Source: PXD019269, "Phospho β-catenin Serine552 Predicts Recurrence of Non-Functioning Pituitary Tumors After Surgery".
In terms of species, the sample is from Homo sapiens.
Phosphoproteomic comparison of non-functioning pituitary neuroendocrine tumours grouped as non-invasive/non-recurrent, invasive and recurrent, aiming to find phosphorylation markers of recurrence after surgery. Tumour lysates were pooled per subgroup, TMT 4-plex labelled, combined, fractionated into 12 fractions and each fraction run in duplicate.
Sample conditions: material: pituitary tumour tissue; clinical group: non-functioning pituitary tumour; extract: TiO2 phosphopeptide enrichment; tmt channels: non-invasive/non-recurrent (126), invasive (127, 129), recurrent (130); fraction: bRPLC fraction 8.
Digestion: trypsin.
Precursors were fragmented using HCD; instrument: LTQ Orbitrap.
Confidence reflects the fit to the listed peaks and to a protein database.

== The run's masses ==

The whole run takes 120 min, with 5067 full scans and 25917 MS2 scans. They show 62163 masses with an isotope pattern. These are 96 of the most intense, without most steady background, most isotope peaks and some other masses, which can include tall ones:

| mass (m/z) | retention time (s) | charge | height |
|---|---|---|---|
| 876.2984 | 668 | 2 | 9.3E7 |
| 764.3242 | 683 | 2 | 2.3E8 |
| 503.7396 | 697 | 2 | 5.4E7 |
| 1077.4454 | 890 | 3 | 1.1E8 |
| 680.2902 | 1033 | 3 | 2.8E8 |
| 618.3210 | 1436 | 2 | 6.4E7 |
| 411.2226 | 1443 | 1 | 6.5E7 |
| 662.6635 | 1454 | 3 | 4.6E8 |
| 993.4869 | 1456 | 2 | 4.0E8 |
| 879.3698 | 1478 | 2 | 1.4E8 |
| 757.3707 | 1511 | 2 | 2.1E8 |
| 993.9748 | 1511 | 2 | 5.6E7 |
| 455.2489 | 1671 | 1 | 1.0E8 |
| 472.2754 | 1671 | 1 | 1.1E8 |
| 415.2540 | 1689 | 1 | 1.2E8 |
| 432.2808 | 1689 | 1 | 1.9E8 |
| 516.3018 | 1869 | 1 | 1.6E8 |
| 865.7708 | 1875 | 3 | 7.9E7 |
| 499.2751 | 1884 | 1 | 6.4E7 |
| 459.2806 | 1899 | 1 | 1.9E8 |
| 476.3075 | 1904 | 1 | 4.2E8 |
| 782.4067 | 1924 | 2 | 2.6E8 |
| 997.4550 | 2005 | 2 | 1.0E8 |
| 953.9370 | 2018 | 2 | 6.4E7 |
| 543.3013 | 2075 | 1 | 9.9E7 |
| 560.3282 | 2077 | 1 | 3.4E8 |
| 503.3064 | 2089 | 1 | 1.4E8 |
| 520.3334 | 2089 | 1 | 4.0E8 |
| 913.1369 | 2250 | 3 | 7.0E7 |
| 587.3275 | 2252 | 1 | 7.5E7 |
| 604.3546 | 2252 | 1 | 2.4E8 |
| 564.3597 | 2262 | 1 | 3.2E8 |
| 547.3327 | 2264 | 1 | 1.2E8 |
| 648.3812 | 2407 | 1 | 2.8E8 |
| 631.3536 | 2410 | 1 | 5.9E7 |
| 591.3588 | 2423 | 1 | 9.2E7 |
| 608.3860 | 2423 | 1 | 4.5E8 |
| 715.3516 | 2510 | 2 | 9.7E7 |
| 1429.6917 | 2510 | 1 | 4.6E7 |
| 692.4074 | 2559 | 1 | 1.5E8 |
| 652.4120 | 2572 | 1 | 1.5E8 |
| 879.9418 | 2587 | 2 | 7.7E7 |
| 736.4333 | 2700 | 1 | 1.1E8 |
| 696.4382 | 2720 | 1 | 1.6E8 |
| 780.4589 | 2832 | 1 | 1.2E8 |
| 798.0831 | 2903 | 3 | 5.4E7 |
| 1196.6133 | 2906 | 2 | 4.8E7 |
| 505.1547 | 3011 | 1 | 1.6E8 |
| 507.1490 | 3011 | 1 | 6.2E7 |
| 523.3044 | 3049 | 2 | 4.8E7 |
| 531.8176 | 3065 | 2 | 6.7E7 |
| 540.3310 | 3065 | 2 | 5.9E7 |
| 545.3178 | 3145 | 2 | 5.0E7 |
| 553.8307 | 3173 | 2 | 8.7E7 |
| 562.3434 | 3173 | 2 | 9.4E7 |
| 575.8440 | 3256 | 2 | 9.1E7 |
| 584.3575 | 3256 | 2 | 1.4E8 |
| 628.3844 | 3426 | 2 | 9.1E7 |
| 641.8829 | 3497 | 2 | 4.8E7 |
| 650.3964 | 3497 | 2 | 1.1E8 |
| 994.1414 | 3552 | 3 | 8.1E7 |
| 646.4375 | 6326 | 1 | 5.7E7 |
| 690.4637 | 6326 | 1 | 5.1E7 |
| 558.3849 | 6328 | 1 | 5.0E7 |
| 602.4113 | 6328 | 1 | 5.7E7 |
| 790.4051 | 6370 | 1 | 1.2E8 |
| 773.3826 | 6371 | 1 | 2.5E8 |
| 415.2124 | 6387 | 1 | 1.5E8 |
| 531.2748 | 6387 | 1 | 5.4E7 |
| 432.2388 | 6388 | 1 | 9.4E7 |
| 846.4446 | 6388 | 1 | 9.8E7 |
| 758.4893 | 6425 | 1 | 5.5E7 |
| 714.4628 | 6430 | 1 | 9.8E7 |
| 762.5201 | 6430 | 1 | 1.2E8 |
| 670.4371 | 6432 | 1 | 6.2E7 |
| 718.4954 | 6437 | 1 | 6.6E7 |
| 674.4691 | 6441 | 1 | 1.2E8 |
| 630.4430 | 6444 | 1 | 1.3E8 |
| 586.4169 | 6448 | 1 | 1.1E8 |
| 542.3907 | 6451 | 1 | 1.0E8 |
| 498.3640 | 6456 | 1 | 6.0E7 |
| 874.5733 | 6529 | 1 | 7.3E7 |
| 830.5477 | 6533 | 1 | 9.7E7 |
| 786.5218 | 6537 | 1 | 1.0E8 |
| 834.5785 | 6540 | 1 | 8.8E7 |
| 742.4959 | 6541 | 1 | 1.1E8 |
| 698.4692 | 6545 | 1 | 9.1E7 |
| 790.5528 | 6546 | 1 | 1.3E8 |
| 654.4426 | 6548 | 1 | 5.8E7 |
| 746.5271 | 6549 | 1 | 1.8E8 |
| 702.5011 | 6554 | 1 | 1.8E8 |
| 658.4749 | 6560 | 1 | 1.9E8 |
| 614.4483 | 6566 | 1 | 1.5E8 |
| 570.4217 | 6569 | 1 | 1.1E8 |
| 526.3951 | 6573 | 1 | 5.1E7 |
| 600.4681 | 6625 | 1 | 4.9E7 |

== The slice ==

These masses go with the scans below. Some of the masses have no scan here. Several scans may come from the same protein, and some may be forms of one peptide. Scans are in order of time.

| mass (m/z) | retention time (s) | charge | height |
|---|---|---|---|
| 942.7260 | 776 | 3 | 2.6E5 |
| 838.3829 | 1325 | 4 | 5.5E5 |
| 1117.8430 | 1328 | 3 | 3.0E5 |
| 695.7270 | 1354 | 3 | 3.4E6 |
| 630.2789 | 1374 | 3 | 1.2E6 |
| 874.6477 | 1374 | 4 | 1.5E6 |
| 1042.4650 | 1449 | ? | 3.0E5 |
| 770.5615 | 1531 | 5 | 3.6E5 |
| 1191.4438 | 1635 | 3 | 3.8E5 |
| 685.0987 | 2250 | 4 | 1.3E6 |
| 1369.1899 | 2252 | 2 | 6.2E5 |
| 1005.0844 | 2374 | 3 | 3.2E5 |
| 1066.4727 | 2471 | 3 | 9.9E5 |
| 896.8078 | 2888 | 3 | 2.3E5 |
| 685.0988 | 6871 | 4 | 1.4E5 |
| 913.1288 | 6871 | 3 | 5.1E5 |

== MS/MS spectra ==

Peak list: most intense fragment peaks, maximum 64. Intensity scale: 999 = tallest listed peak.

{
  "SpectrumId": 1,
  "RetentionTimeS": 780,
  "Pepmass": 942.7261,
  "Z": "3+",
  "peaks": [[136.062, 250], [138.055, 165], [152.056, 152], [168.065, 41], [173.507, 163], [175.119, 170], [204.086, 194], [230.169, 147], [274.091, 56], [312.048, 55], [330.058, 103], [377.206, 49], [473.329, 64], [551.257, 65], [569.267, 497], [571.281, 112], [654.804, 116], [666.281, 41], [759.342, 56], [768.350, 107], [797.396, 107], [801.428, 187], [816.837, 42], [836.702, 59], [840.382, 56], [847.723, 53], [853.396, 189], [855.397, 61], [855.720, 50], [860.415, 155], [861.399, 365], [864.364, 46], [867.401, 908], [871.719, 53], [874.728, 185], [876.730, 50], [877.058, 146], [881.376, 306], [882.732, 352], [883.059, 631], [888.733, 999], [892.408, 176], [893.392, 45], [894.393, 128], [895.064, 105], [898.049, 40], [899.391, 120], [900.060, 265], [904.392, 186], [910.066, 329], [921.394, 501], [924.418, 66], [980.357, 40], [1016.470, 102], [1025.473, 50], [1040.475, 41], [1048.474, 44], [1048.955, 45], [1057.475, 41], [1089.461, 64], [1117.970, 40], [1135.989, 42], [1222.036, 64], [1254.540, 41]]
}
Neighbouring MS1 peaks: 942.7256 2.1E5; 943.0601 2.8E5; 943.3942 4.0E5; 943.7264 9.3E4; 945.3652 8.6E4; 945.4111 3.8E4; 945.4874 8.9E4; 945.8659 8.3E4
Hits:
1. (tmt)-M(ox)GPSGGEGM(ox)EPERRDS(ph)QDGSSYR 0.60
2. (tmt)-M(ox)GPSGGEGM(ox)EPERRDSQDGSS(ph)YR 0.10
3. (tmt)-M(ox)GPSGGEGM(ox)EPERRDSQDGS(ph)SYR 0.10
4. (tmt)-M(ox)GPS(ph)GGEGM(ox)EPERRDSQDGSSYR 0.10
Source protein: LIM and SH3 domain protein 1 (LASP1, Q14847)
Peak annotations (top candidate): 175.12 (y1) | 230.17 (intact tag) | 377.21 (b1) | 551.26 (y5-H2O) | 569.27 (y5) | 654.80 (y11-H3PO4^2+) | 666.28 (y6-H2O) | 797.40 (b7-CH4SO) | 816.84 (y13^2+) | 861.40 (b7) | 881.38 (y14^2+) | 910.07 (prec-H3PO4^3+) | 921.39 (prec-CH4SO^3+) | 924.42 (b15^2+)

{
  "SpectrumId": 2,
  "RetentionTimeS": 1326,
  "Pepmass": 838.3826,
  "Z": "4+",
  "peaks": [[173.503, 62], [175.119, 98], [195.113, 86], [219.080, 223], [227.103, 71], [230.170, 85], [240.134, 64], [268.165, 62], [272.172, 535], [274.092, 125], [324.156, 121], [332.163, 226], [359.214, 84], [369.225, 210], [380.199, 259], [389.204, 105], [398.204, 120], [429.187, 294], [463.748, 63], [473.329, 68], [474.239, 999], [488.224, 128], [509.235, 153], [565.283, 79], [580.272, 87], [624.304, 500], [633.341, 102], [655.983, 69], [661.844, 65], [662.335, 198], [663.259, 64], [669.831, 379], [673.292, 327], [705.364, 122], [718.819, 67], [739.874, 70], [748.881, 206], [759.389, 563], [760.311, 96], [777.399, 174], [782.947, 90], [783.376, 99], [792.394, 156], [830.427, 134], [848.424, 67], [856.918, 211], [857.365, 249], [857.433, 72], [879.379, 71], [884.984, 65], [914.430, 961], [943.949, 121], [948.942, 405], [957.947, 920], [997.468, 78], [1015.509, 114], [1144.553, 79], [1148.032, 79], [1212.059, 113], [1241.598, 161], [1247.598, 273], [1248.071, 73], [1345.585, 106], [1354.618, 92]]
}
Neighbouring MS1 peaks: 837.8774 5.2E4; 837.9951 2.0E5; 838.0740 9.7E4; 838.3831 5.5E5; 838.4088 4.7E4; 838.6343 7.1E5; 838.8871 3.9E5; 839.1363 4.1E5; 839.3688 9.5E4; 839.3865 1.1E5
Hits:
1. (tmt)-EDPQARPLEGSSSEDSPPEGQAPPSHS(ph)PR 0.90
2. (tmt)-EDPQARPLEGSSSEDSPPEGQAPPS(ph)HSPR 0.10
Source protein: General transcription factor 3C polypeptide 1 (GTF3C1, Q12789)
Peak annotations (top candidate): 175.12 (y1) | 195.11 (internal PP) | 227.10 (internal PE) | 230.17 (intact tag) | 272.17 (y2) | 324.16 (internal PPE) | 359.21 (b1) | 380.20 (y7-H3PO4^2+) | 429.19 (y7^2+) | 463.75 (b6^2+) | 474.24 (b2) | 509.24 (internal PPEGQ) | 565.28 (y5-H3PO4) | 580.27 (internal PPEGQA) | 633.34 (b9^2+) | 661.84 (b10^2+) | 662.34 (y6-H3PO4) | 663.26 (y5) | 669.83 (y13-H3PO4^2+) | 705.36 (b11^2+) | 718.82 (y13^2+) | 739.87 (b12-H2O^2+) | 748.88 (b12^2+) | 759.39 (y7-H3PO4) | 760.31 (y6) | 792.39 (b13^2+) | 830.43 (y8-H3PO4) | 856.92 (b14^2+) | 857.37 (y7) | 914.43 (b15^2+) | 948.94 (b16-H2O^2+) | 957.95 (b16^2+) | 997.47 (b17-H2O^2+) | 1015.51 (y10-H3PO4) | 1144.55 (y11-H3PO4) | 1148.03 (b20^2+) | 1212.06 (b21^2+) | 1241.60 (y12-H3PO4)

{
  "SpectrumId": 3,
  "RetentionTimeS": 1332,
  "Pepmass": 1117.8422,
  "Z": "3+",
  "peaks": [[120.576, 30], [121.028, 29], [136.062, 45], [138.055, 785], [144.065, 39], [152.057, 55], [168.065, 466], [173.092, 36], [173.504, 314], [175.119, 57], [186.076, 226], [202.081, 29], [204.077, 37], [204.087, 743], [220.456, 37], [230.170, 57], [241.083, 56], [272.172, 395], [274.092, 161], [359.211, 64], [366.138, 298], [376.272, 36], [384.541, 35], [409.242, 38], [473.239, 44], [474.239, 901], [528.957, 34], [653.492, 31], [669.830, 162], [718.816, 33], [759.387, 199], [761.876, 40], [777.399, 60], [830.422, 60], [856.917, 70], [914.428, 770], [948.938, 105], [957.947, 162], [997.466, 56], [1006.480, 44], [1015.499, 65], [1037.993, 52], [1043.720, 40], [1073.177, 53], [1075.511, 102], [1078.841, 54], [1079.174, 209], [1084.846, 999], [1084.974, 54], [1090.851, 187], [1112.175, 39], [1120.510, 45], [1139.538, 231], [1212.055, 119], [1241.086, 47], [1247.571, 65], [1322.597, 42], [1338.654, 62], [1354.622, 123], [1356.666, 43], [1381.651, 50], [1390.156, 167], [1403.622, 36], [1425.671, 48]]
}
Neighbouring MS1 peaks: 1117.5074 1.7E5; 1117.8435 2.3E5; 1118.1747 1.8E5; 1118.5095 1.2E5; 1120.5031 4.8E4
Hits:
1. (tmt)-EDPQARPLEGSSSEDSPPEGQAPPSHS(ph)PR picked at isotope +1 0.80
2. (tmt)-EDPQARPLEGSSSEDSPPEGQAPPS(ph)HSPR picked at isotope +1 0.05
Source protein: General transcription factor 3C polypeptide 1 (GTF3C1, Q12789)
Peak annotations (top candidate): 175.12 (y1) | 230.17 (intact tag) | 272.17 (y2) | 359.21 (b1) | 474.24 (b2) | 669.83 (y13-H3PO4^2+) | 718.82 (y13^2+) | 759.39 (y7-H3PO4) | 830.42 (y8-H3PO4) | 856.92 (b14^2+) | 914.43 (b15^2+) | 948.94 (b16-H2O^2+) | 957.95 (b16^2+) | 997.47 (b17-H2O^2+) | 1006.48 (b17^2+) | 1015.50 (y10-H3PO4) | 1084.85 (prec-H3PO4^3+) | 1212.06 (b21^2+) | 1247.57 (b22^2+) | 1338.65 (y13-H3PO4) | 1390.16 (y27-H3PO4^2+) | 1425.67 (y14-H3PO4)

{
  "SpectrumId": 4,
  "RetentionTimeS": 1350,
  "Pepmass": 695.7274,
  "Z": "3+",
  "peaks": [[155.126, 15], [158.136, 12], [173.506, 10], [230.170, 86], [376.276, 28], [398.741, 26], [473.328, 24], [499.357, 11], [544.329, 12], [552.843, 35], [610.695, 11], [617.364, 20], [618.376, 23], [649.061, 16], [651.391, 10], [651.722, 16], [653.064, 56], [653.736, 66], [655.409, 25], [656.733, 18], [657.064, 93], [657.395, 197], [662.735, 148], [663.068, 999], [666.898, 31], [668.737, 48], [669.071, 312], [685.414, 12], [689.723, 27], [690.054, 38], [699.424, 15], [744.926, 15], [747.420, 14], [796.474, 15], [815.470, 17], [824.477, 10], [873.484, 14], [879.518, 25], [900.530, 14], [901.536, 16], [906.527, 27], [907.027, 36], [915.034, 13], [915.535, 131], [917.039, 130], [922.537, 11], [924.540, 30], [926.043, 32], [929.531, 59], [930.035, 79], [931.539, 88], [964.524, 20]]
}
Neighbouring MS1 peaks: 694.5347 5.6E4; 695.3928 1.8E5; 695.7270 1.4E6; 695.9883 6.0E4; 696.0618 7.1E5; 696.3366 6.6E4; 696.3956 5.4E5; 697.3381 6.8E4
Hits:
1. (tmt)-IRS(ph)SVEK(tmt)ENQK(tmt) 0.50
2. (tmt)-IRSS(ph)VEK(tmt)ENQK(tmt) 0.45
Source protein: Peptidyl-prolyl cis-trans isomerase G (PPIG, Q13427)
Peak annotations (top candidate): 230.17 (intact tag) | 376.28 (y1) | 499.36 (b2) | 544.33 (y5-NH3^2+) | 552.84 (y5^2+) | 617.36 (y6^2+) | 618.38 (y3) | 655.41 (b4-H3PO4) | 663.07 (prec-H3PO4^3+) | 666.90 (y7^2+) | 685.41 (b8-H3PO4^2+) | 689.72 (prec-H2O^3+) | 690.05 (prec-NH3^3+) | 744.93 (y9-H3PO4^2+) | 747.42 (y4)

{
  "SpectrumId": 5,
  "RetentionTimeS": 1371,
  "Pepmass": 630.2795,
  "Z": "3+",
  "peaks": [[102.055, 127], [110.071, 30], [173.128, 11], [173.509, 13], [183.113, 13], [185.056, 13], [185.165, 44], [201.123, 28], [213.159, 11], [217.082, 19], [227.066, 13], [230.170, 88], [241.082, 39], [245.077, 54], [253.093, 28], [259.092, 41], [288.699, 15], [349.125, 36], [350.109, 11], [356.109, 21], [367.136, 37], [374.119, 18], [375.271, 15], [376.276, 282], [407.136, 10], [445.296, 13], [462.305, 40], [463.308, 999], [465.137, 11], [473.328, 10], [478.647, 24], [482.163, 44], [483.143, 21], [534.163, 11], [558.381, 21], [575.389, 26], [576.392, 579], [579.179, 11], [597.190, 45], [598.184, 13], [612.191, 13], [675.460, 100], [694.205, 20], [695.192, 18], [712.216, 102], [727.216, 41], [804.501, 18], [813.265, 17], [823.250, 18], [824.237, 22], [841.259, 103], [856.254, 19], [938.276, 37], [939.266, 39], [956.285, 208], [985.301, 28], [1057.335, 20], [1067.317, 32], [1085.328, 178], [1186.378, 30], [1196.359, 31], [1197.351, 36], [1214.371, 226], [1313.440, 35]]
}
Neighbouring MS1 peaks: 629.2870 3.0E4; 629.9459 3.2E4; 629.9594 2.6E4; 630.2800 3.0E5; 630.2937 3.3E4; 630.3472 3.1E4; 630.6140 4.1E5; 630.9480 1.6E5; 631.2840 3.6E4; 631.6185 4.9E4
Hits:
1. NDHDDDEDEEVISK(tmt) 0.99
Source protein: General transcription factor 3C polypeptide 1 (GTF3C1, Q12789)
Peak annotations: 102.06 (E immonium) | 110.07 (H immonium) | 173.13 (internal IS-CO) | 183.11 (internal IS-H2O) | 185.17 (internal VI-CO) | 201.12 (internal IS) | 213.16 (internal VI) | 217.08 (internal DE-CO) | 227.07 (internal DE-H2O) | 230.17 (intact tag) | 241.08 (internal EE-H2O) | 245.08 (internal DE) | 253.09 (internal DH) | 259.09 (internal EE) | 288.70 (y3^2+) | 349.13 (b3-H2O) | 350.11 (b3-NH3) | 356.11 (internal EDE-H2O) | 367.14 (b3) | 374.12 (internal EDE) | 376.28 (y1) | 445.30 (y2-H2O) | 463.31 (y2) | 465.14 (b4-NH3) | 478.65 (b8^2+) | 482.16 (b4) | 483.14 (internal DHDD) | 534.16 (b9-H2O^2+) | 558.38 (y3-H2O) | 576.39 (y3) | 579.18 (b5-H2O) | 597.19 (b5) | 675.46 (y4) | 694.21 (b6-H2O) | 695.19 (b6-NH3) | 712.22 (b6) | 804.50 (y5) | 813.27 (a7) | 823.25 (b7-H2O) | 824.24 (b7-NH3) | 841.26 (b7) | 938.28 (b8-H2O) | 939.27 (b8-NH3) | 956.29 (b8) | 1057.34 (a9) | 1067.32 (b9-H2O) | 1085.33 (b9) | 1186.38 (a10) | 1196.36 (b10-H2O) | 1197.35 (b10-NH3) | 1214.37 (b10) | 1313.44 (b11)

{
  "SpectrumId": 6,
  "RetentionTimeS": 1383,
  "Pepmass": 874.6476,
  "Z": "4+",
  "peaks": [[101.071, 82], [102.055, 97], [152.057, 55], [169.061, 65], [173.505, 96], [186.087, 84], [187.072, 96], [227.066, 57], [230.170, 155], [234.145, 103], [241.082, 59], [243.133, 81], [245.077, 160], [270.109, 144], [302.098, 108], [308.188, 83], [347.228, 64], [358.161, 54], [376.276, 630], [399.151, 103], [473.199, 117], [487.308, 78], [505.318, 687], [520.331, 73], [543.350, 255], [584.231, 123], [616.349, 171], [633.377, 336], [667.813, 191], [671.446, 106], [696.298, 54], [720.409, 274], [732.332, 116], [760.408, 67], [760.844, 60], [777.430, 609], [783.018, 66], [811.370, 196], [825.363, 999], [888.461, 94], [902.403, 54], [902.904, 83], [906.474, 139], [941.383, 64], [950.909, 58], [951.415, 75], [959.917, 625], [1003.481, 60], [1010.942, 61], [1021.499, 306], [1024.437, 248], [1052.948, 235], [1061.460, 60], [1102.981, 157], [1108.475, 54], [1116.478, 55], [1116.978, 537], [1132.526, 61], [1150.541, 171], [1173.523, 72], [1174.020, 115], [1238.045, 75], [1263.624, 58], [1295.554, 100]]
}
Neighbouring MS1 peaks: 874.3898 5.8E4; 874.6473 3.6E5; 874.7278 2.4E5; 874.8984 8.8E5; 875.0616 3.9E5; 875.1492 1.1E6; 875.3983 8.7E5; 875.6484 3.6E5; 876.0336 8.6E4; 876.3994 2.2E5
Hits:
1. TEC(cam)EGK(tmt)REDEGEPGDEGQLEDEGSQEK(tmt) 0.99
Source protein: Transcription elongation factor A protein-like 3 (TCEAL3, Q969E4)
Peak annotations: 101.07 (Q immonium) | 102.06 (E immonium) | 169.06 (internal EG-H2O) | 186.09 (internal GQ) | 187.07 (internal EG) | 227.07 (internal ED-H2O) | 230.17 (intact tag) | 243.13 (internal LE) | 245.08 (internal ED) | 270.11 (internal PGD) | 302.10 (internal DEG) | 308.19 (y3-H2O^2+) | 358.16 (internal LED) | 376.28 (y1) | 399.15 (internal EPGD) | 487.31 (y2-H2O) | 505.32 (y2) | 584.23 (internal PGDEGQ) | 616.35 (y3-NH3) | 633.38 (y3) | 667.81 (b9^2+) | 720.41 (y4) | 732.33 (b10^2+) | 760.41 (y5-NH3) | 760.84 (b11^2+) | 777.43 (y5) | 825.36 (b12^2+) | 888.46 (y6-H2O) | 902.40 (b14^2+) | 902.90 (b14^2+ iso1) | 906.47 (y6) | 950.91 (b15-H2O^2+) | 951.42 (b15-H2O^2+ iso1) | 959.92 (b15^2+) | 1003.48 (y7-H2O) | 1021.50 (y7) | 1024.44 (b16^2+) | 1052.95 (b17^2+) | 1108.48 (b18-NH3^2+) | 1116.98 (b18^2+) | 1132.53 (y8-H2O) | 1150.54 (y8) | 1173.52 (b19^2+) | 1174.02 (b19^2+ iso1) | 1238.05 (b20^2+) | 1263.62 (y9) | 1295.55 (b21^2+)

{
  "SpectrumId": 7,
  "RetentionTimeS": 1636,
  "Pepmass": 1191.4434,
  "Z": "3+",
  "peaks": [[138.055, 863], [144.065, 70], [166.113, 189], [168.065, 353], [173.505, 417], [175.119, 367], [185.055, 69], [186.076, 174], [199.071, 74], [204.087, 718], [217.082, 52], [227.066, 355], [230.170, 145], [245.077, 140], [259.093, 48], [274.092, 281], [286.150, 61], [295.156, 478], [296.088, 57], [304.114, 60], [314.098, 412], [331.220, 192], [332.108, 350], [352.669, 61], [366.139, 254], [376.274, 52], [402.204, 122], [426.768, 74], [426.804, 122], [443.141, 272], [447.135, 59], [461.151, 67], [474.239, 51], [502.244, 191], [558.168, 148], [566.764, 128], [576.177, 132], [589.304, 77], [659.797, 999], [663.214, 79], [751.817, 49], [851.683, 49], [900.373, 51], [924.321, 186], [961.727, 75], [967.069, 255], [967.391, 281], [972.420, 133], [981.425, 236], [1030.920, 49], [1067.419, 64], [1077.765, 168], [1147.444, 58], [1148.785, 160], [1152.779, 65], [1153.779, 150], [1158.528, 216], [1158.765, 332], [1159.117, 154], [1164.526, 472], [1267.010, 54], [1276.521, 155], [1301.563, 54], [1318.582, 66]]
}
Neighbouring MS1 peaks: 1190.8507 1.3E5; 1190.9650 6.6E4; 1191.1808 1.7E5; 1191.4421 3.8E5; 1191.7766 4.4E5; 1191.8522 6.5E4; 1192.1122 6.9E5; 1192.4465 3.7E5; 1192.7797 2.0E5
Hits:
1. (ac)-SDSEDSNFSEEEDSERSS(ph)DGEEAEVDEERR 0.35
2. (ac)-SDSEDSNFSEEEDSERS(ph)SDGEEAEVDEERR 0.35
3. (ac)-SDSEDSNFSEEEDS(ph)ERSSDGEEAEVDEERR 0.25
Source protein: Transcription elongation factor SPT5 (SUPT5H, O00267)
Peak annotations (top candidate): 166.11 (y2^2+) | 175.12 (y1) | 217.08 (a2) | 227.07 (b2-H2O) | 245.08 (b2) | 259.09 (internal EE) | 286.15 (y4-H2O^2+) | 295.16 (y4^2+) | 304.11 (a3) | 314.10 (b3-H2O) | 331.22 (y2) | 332.11 (b3) | 352.67 (y5^2+) | 402.20 (y6^2+) | 443.14 (b4-H2O) | 447.14 (internal DSED) | 461.15 (b4) | 502.24 (y8^2+) | 558.17 (b5-H2O) | 566.76 (y9^2+) | 576.18 (b5) | 589.30 (y4) | 659.80 (y11^2+) | 663.21 (b6) | 751.82 (y13-H3PO4^2+) | 924.32 (b8) | 981.43 (y17-H3PO4^2+) | 1301.56 (y11-NH3) | 1318.58 (y11)

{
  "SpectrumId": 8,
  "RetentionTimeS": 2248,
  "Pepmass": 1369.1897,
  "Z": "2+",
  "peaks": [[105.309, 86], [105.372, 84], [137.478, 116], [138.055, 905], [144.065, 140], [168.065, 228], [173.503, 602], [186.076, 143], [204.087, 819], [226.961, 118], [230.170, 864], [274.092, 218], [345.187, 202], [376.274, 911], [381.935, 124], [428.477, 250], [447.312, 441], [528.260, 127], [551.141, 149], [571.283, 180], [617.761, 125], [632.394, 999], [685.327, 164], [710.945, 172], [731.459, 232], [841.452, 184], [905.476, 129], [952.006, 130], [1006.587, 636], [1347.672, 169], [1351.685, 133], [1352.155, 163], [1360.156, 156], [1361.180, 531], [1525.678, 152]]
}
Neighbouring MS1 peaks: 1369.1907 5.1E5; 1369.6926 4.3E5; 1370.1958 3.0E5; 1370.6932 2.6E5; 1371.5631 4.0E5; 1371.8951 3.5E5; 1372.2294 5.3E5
Hits:
1. TSRPENAIIYNNNEDFQVGQAK(tmt) 0.90
Source protein: Transketolase (TKT, P29401)
Peak annotations: 230.17 (intact tag) | 345.19 (b3) | 376.27 (y1) | 447.31 (y2) | 571.28 (b5) | 632.39 (y4) | 685.33 (b6) | 731.46 (y5) | 1006.59 (y7) | 1347.67 (y10-NH3)

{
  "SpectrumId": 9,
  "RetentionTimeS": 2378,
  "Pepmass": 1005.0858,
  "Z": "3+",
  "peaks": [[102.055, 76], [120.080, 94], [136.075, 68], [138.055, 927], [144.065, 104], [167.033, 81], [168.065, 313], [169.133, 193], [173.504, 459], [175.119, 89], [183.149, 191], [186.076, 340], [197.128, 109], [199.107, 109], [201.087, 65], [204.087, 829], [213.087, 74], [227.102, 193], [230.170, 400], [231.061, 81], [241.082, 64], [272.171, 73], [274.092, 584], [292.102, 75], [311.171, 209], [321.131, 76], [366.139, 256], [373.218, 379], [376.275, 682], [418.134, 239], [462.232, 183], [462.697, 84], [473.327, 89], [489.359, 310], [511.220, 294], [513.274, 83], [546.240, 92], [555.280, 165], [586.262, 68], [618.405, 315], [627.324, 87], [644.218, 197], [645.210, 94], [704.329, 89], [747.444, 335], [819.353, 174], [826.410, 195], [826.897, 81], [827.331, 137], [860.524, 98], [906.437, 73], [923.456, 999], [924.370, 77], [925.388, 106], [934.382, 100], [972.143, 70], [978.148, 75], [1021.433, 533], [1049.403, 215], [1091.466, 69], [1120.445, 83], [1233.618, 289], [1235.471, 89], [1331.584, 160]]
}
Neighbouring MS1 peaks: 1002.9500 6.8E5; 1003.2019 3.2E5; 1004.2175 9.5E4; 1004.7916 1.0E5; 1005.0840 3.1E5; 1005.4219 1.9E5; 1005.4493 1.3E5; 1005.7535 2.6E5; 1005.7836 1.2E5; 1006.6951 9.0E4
Hits:
1. (tmt)-SEEEDDDADDDDDDNNDLEELK(tmt) 0.99
Source protein: DNA topoisomerase 2-beta (TOP2B, Q02880)
Peak annotations: 102.06 (E immonium) | 230.17 (intact tag) | 376.28 (y1) | 489.36 (y2) | 618.41 (y3) | 704.33 (b4) | 747.44 (y4) | 819.35 (b5) | 860.52 (y5) | 934.38 (b6) | 1049.40 (b7) | 1120.45 (b8) | 1235.47 (b9)

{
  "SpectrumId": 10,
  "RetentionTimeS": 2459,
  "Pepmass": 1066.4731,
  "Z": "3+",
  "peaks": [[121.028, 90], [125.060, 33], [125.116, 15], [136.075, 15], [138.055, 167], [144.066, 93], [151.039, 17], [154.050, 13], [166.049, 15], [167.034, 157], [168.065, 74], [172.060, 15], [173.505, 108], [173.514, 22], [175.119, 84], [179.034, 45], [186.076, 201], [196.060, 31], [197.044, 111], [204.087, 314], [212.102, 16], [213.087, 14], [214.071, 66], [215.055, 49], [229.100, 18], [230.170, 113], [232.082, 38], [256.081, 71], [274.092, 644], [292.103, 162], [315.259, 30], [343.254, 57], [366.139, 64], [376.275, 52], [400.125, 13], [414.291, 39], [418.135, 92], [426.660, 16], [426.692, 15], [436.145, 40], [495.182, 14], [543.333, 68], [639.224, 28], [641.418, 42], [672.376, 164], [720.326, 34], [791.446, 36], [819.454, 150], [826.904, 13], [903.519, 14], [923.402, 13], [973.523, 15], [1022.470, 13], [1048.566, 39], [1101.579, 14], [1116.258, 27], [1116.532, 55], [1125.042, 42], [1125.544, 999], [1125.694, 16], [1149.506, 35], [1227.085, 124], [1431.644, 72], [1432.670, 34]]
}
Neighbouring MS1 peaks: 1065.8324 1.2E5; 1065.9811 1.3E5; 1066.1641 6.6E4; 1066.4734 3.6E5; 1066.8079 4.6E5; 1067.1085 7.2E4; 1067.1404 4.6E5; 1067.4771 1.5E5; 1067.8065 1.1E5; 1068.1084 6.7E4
Hits:
1. (tmt)-LAEEFPGQSQDVTGGSQDR, carrying O-linked sugar of composition HexNAc1Hex1NeuAc2 (+947.323 Da) at an undetermined site 0.90
Source protein: Solute carrier family 38 member 10 (SLC38A10, Q9HBR0)
Peak annotations: 138.06 (HexNAc fragment) | 144.07 (HexNAc fragment) | 168.07 (HexNAc-2H2O) | 175.12 (y1) | 186.08 (HexNAc-H2O) | 204.09 (HexNAc) | 230.17 (intact tag) | 274.09 (NeuAc-H2O) | 292.10 (NeuAc) | 315.26 (a1) | 343.25 (b1) | 366.14 (HexHexNAc) | 414.29 (b2) | 543.33 (b3) | 672.38 (b4) | 720.33 (y7) | 973.52 (b7) | 1101.58 (b8) | 1125.54 (Y0^2+) | 1149.51 (y11) | 1227.09 (Y1^2+) | 1431.64 (y14)

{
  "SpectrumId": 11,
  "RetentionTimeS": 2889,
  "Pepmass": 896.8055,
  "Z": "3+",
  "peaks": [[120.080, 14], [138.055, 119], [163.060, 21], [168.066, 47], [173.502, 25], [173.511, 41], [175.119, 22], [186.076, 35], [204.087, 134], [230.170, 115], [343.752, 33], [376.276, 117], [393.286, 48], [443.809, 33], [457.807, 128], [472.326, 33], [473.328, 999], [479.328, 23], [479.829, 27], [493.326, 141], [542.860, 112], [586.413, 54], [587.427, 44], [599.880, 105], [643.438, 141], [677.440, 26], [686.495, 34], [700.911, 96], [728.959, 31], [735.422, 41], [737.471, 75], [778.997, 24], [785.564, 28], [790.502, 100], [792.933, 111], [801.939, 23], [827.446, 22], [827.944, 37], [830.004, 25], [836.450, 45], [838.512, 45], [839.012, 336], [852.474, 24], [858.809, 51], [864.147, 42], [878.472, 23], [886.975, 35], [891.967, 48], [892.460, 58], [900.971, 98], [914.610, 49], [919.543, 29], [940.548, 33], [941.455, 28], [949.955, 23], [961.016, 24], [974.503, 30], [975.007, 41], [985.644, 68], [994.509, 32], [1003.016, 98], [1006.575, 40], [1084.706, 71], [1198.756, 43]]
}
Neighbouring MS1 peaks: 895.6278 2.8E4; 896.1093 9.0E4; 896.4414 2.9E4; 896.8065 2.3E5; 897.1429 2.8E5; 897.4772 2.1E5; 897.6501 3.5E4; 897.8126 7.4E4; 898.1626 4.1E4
Hits:
1. (tmt)-K(tmt)VVEAVNSDS(ph)DSEFGIPK(tmt) 0.95
Source protein: DNA topoisomerase 2-beta (TOP2B, Q02880)
Peak annotations: 120.08 (F immonium) | 230.17 (intact tag) | 343.75 (b2^2+) | 376.28 (y1) | 393.29 (b3^2+) | 457.81 (b4^2+) | 473.33 (y2) | 493.33 (b5^2+) | 542.86 (b6^2+) | 586.41 (y3) | 587.43 (b1) | 599.88 (b7^2+) | 643.44 (y4) | 686.50 (b2) | 700.91 (b9^2+) | 735.42 (b10-H3PO4^2+) | 785.56 (b3) | 790.50 (y5) | 792.93 (b11-H3PO4^2+) | 836.45 (b12-H3PO4^2+) | 864.15 (prec-H3PO4^3+) | 900.97 (b13-H3PO4^2+) | 914.61 (b4) | 919.54 (y6) | 941.46 (b13-NH3^2+) | 949.96 (b13^2+) | 974.50 (b14-H3PO4^2+) | 975.01 (b14-H3PO4^2+ iso1) | 985.64 (b5) | 1003.02 (b15-H3PO4^2+) | 1006.58 (y7) | 1084.71 (b6) | 1198.76 (b7)

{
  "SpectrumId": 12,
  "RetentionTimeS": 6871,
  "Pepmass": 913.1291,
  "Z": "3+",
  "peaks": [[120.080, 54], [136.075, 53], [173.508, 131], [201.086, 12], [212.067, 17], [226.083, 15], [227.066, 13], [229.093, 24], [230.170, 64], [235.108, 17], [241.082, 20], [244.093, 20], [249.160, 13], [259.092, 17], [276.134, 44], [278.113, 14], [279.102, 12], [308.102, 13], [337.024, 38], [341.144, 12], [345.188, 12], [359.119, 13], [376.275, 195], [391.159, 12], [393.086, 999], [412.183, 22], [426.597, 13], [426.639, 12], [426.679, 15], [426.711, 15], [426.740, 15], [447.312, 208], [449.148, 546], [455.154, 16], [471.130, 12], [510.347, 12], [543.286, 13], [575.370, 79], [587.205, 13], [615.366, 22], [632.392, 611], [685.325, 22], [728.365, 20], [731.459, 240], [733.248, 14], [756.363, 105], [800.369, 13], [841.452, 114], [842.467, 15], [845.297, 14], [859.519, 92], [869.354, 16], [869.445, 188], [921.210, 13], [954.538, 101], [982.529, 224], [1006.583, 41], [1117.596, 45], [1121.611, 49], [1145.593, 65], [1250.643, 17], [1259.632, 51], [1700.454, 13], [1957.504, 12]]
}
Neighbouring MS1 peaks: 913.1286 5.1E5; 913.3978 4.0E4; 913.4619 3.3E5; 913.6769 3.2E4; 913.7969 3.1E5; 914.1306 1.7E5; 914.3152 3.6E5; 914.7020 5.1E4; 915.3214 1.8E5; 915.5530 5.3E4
Same neutral mass as scan 8, at another charge, but 77 min later. The peaks in common include that scan's b3, b6, y1, y2, y4, y5 and y7.
Hits:
1. TSRPENAIIYNNNEDFQVGQAK(tmt) 0.99
Source protein: Transketolase (TKT, P29401)
Peak annotations: 120.08 (F immonium) | 136.08 (Y immonium) | 226.08 (internal EN-H2O) | 229.09 (internal NN) | 230.17 (intact tag) | 244.09 (internal EN) | 276.13 (internal FQ) | 278.11 (internal YN) | 341.14 (internal PEN) | 345.19 (b3) | 359.12 (internal NED) | 376.28 (y1) | 391.16 (internal DFQ) | 412.18 (internal PENA) | 426.71 (b8-NH3^2+) | 447.31 (y2) | 575.37 (y3) | 615.37 (y4-NH3) | 632.39 (y4) | 685.33 (b6) | 728.37 (a7) | 731.46 (y5) | 756.36 (b7) | 800.37 (b14-NH3^2+) | 841.45 (a8) | 859.52 (y6) | 869.45 (b8) | 954.54 (a9) | 982.53 (b9) | 1006.58 (y7) | 1117.60 (a10) | 1121.61 (y8) | 1145.59 (b10) | 1259.63 (b11)

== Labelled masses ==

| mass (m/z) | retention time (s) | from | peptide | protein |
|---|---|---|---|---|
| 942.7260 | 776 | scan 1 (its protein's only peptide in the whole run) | (tmt)-M(ox)GPSGGEGM(ox)EPERRDS(ph)QDGSSYR (site uncertain) | LASP1 (rests on one peptide) |
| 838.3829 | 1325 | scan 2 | (tmt)-EDPQARPLEGSSSEDSPPEGQAPPSHS(ph)PR (site uncertain) | GTF3C1 |
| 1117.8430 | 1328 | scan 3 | (tmt)-EDPQARPLEGSSSEDSPPEGQAPPSHS(ph)PR picked at isotope +1 (site uncertain) | GTF3C1 |
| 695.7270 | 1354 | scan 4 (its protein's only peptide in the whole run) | (tmt)-IRS(ph)SVEK(tmt)ENQK(tmt) (site uncertain) | PPIG (rests on one peptide) |
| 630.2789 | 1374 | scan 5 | NDHDDDEDEEVISK(tmt) | GTF3C1 |
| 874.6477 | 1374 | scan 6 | TEC(cam)EGK(tmt)REDEGEPGDEGQLEDEGSQEK(tmt) | TCEAL3 |
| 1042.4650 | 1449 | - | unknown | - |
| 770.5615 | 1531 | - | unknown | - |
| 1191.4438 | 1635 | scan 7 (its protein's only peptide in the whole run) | (ac)-SDSEDSNFSEEEDSERSS(ph)DGEEAEVDEERR (site uncertain) | SUPT5H (rests on one peptide) |
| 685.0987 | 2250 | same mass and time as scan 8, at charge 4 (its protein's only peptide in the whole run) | TSRPENAIIYNNNEDFQVGQAK(tmt) | TKT (rests on one peptide) |
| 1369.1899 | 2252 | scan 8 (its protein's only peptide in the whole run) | TSRPENAIIYNNNEDFQVGQAK(tmt) | TKT (rests on one peptide) |
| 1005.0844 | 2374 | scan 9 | (tmt)-SEEEDDDADDDDDDNNDLEELK(tmt) | TOP2B |
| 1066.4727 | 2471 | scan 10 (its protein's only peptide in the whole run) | (tmt)-LAEEFPGQSQDVTGGSQDR plus O-linked sugar of composition HexNAc1Hex1NeuAc2 (+947.323 Da), site not determined | SLC38A10 (rests on one peptide) |
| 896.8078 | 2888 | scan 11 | (tmt)-K(tmt)VVEAVNSDS(ph)DSEFGIPK(tmt) | TOP2B |
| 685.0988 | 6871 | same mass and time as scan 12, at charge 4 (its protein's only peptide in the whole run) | TSRPENAIIYNNNEDFQVGQAK(tmt) | TKT (rests on one peptide) |
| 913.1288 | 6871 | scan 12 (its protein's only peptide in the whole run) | TSRPENAIIYNNNEDFQVGQAK(tmt) | TKT (rests on one peptide) |

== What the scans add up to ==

- Scans 2, 3 and 5: 2 peptides of General transcription factor 3C polypeptide 1 (GTF3C1, Q12789). These scans cover residues 342-355 and 1830-1858 of its 2109 residues.
- Scans 9 and 11: 2 peptides of DNA topoisomerase 2-beta (TOP2B, Q02880). These scans cover residues 1375-1396 and 1515-1532 of its 1626 residues.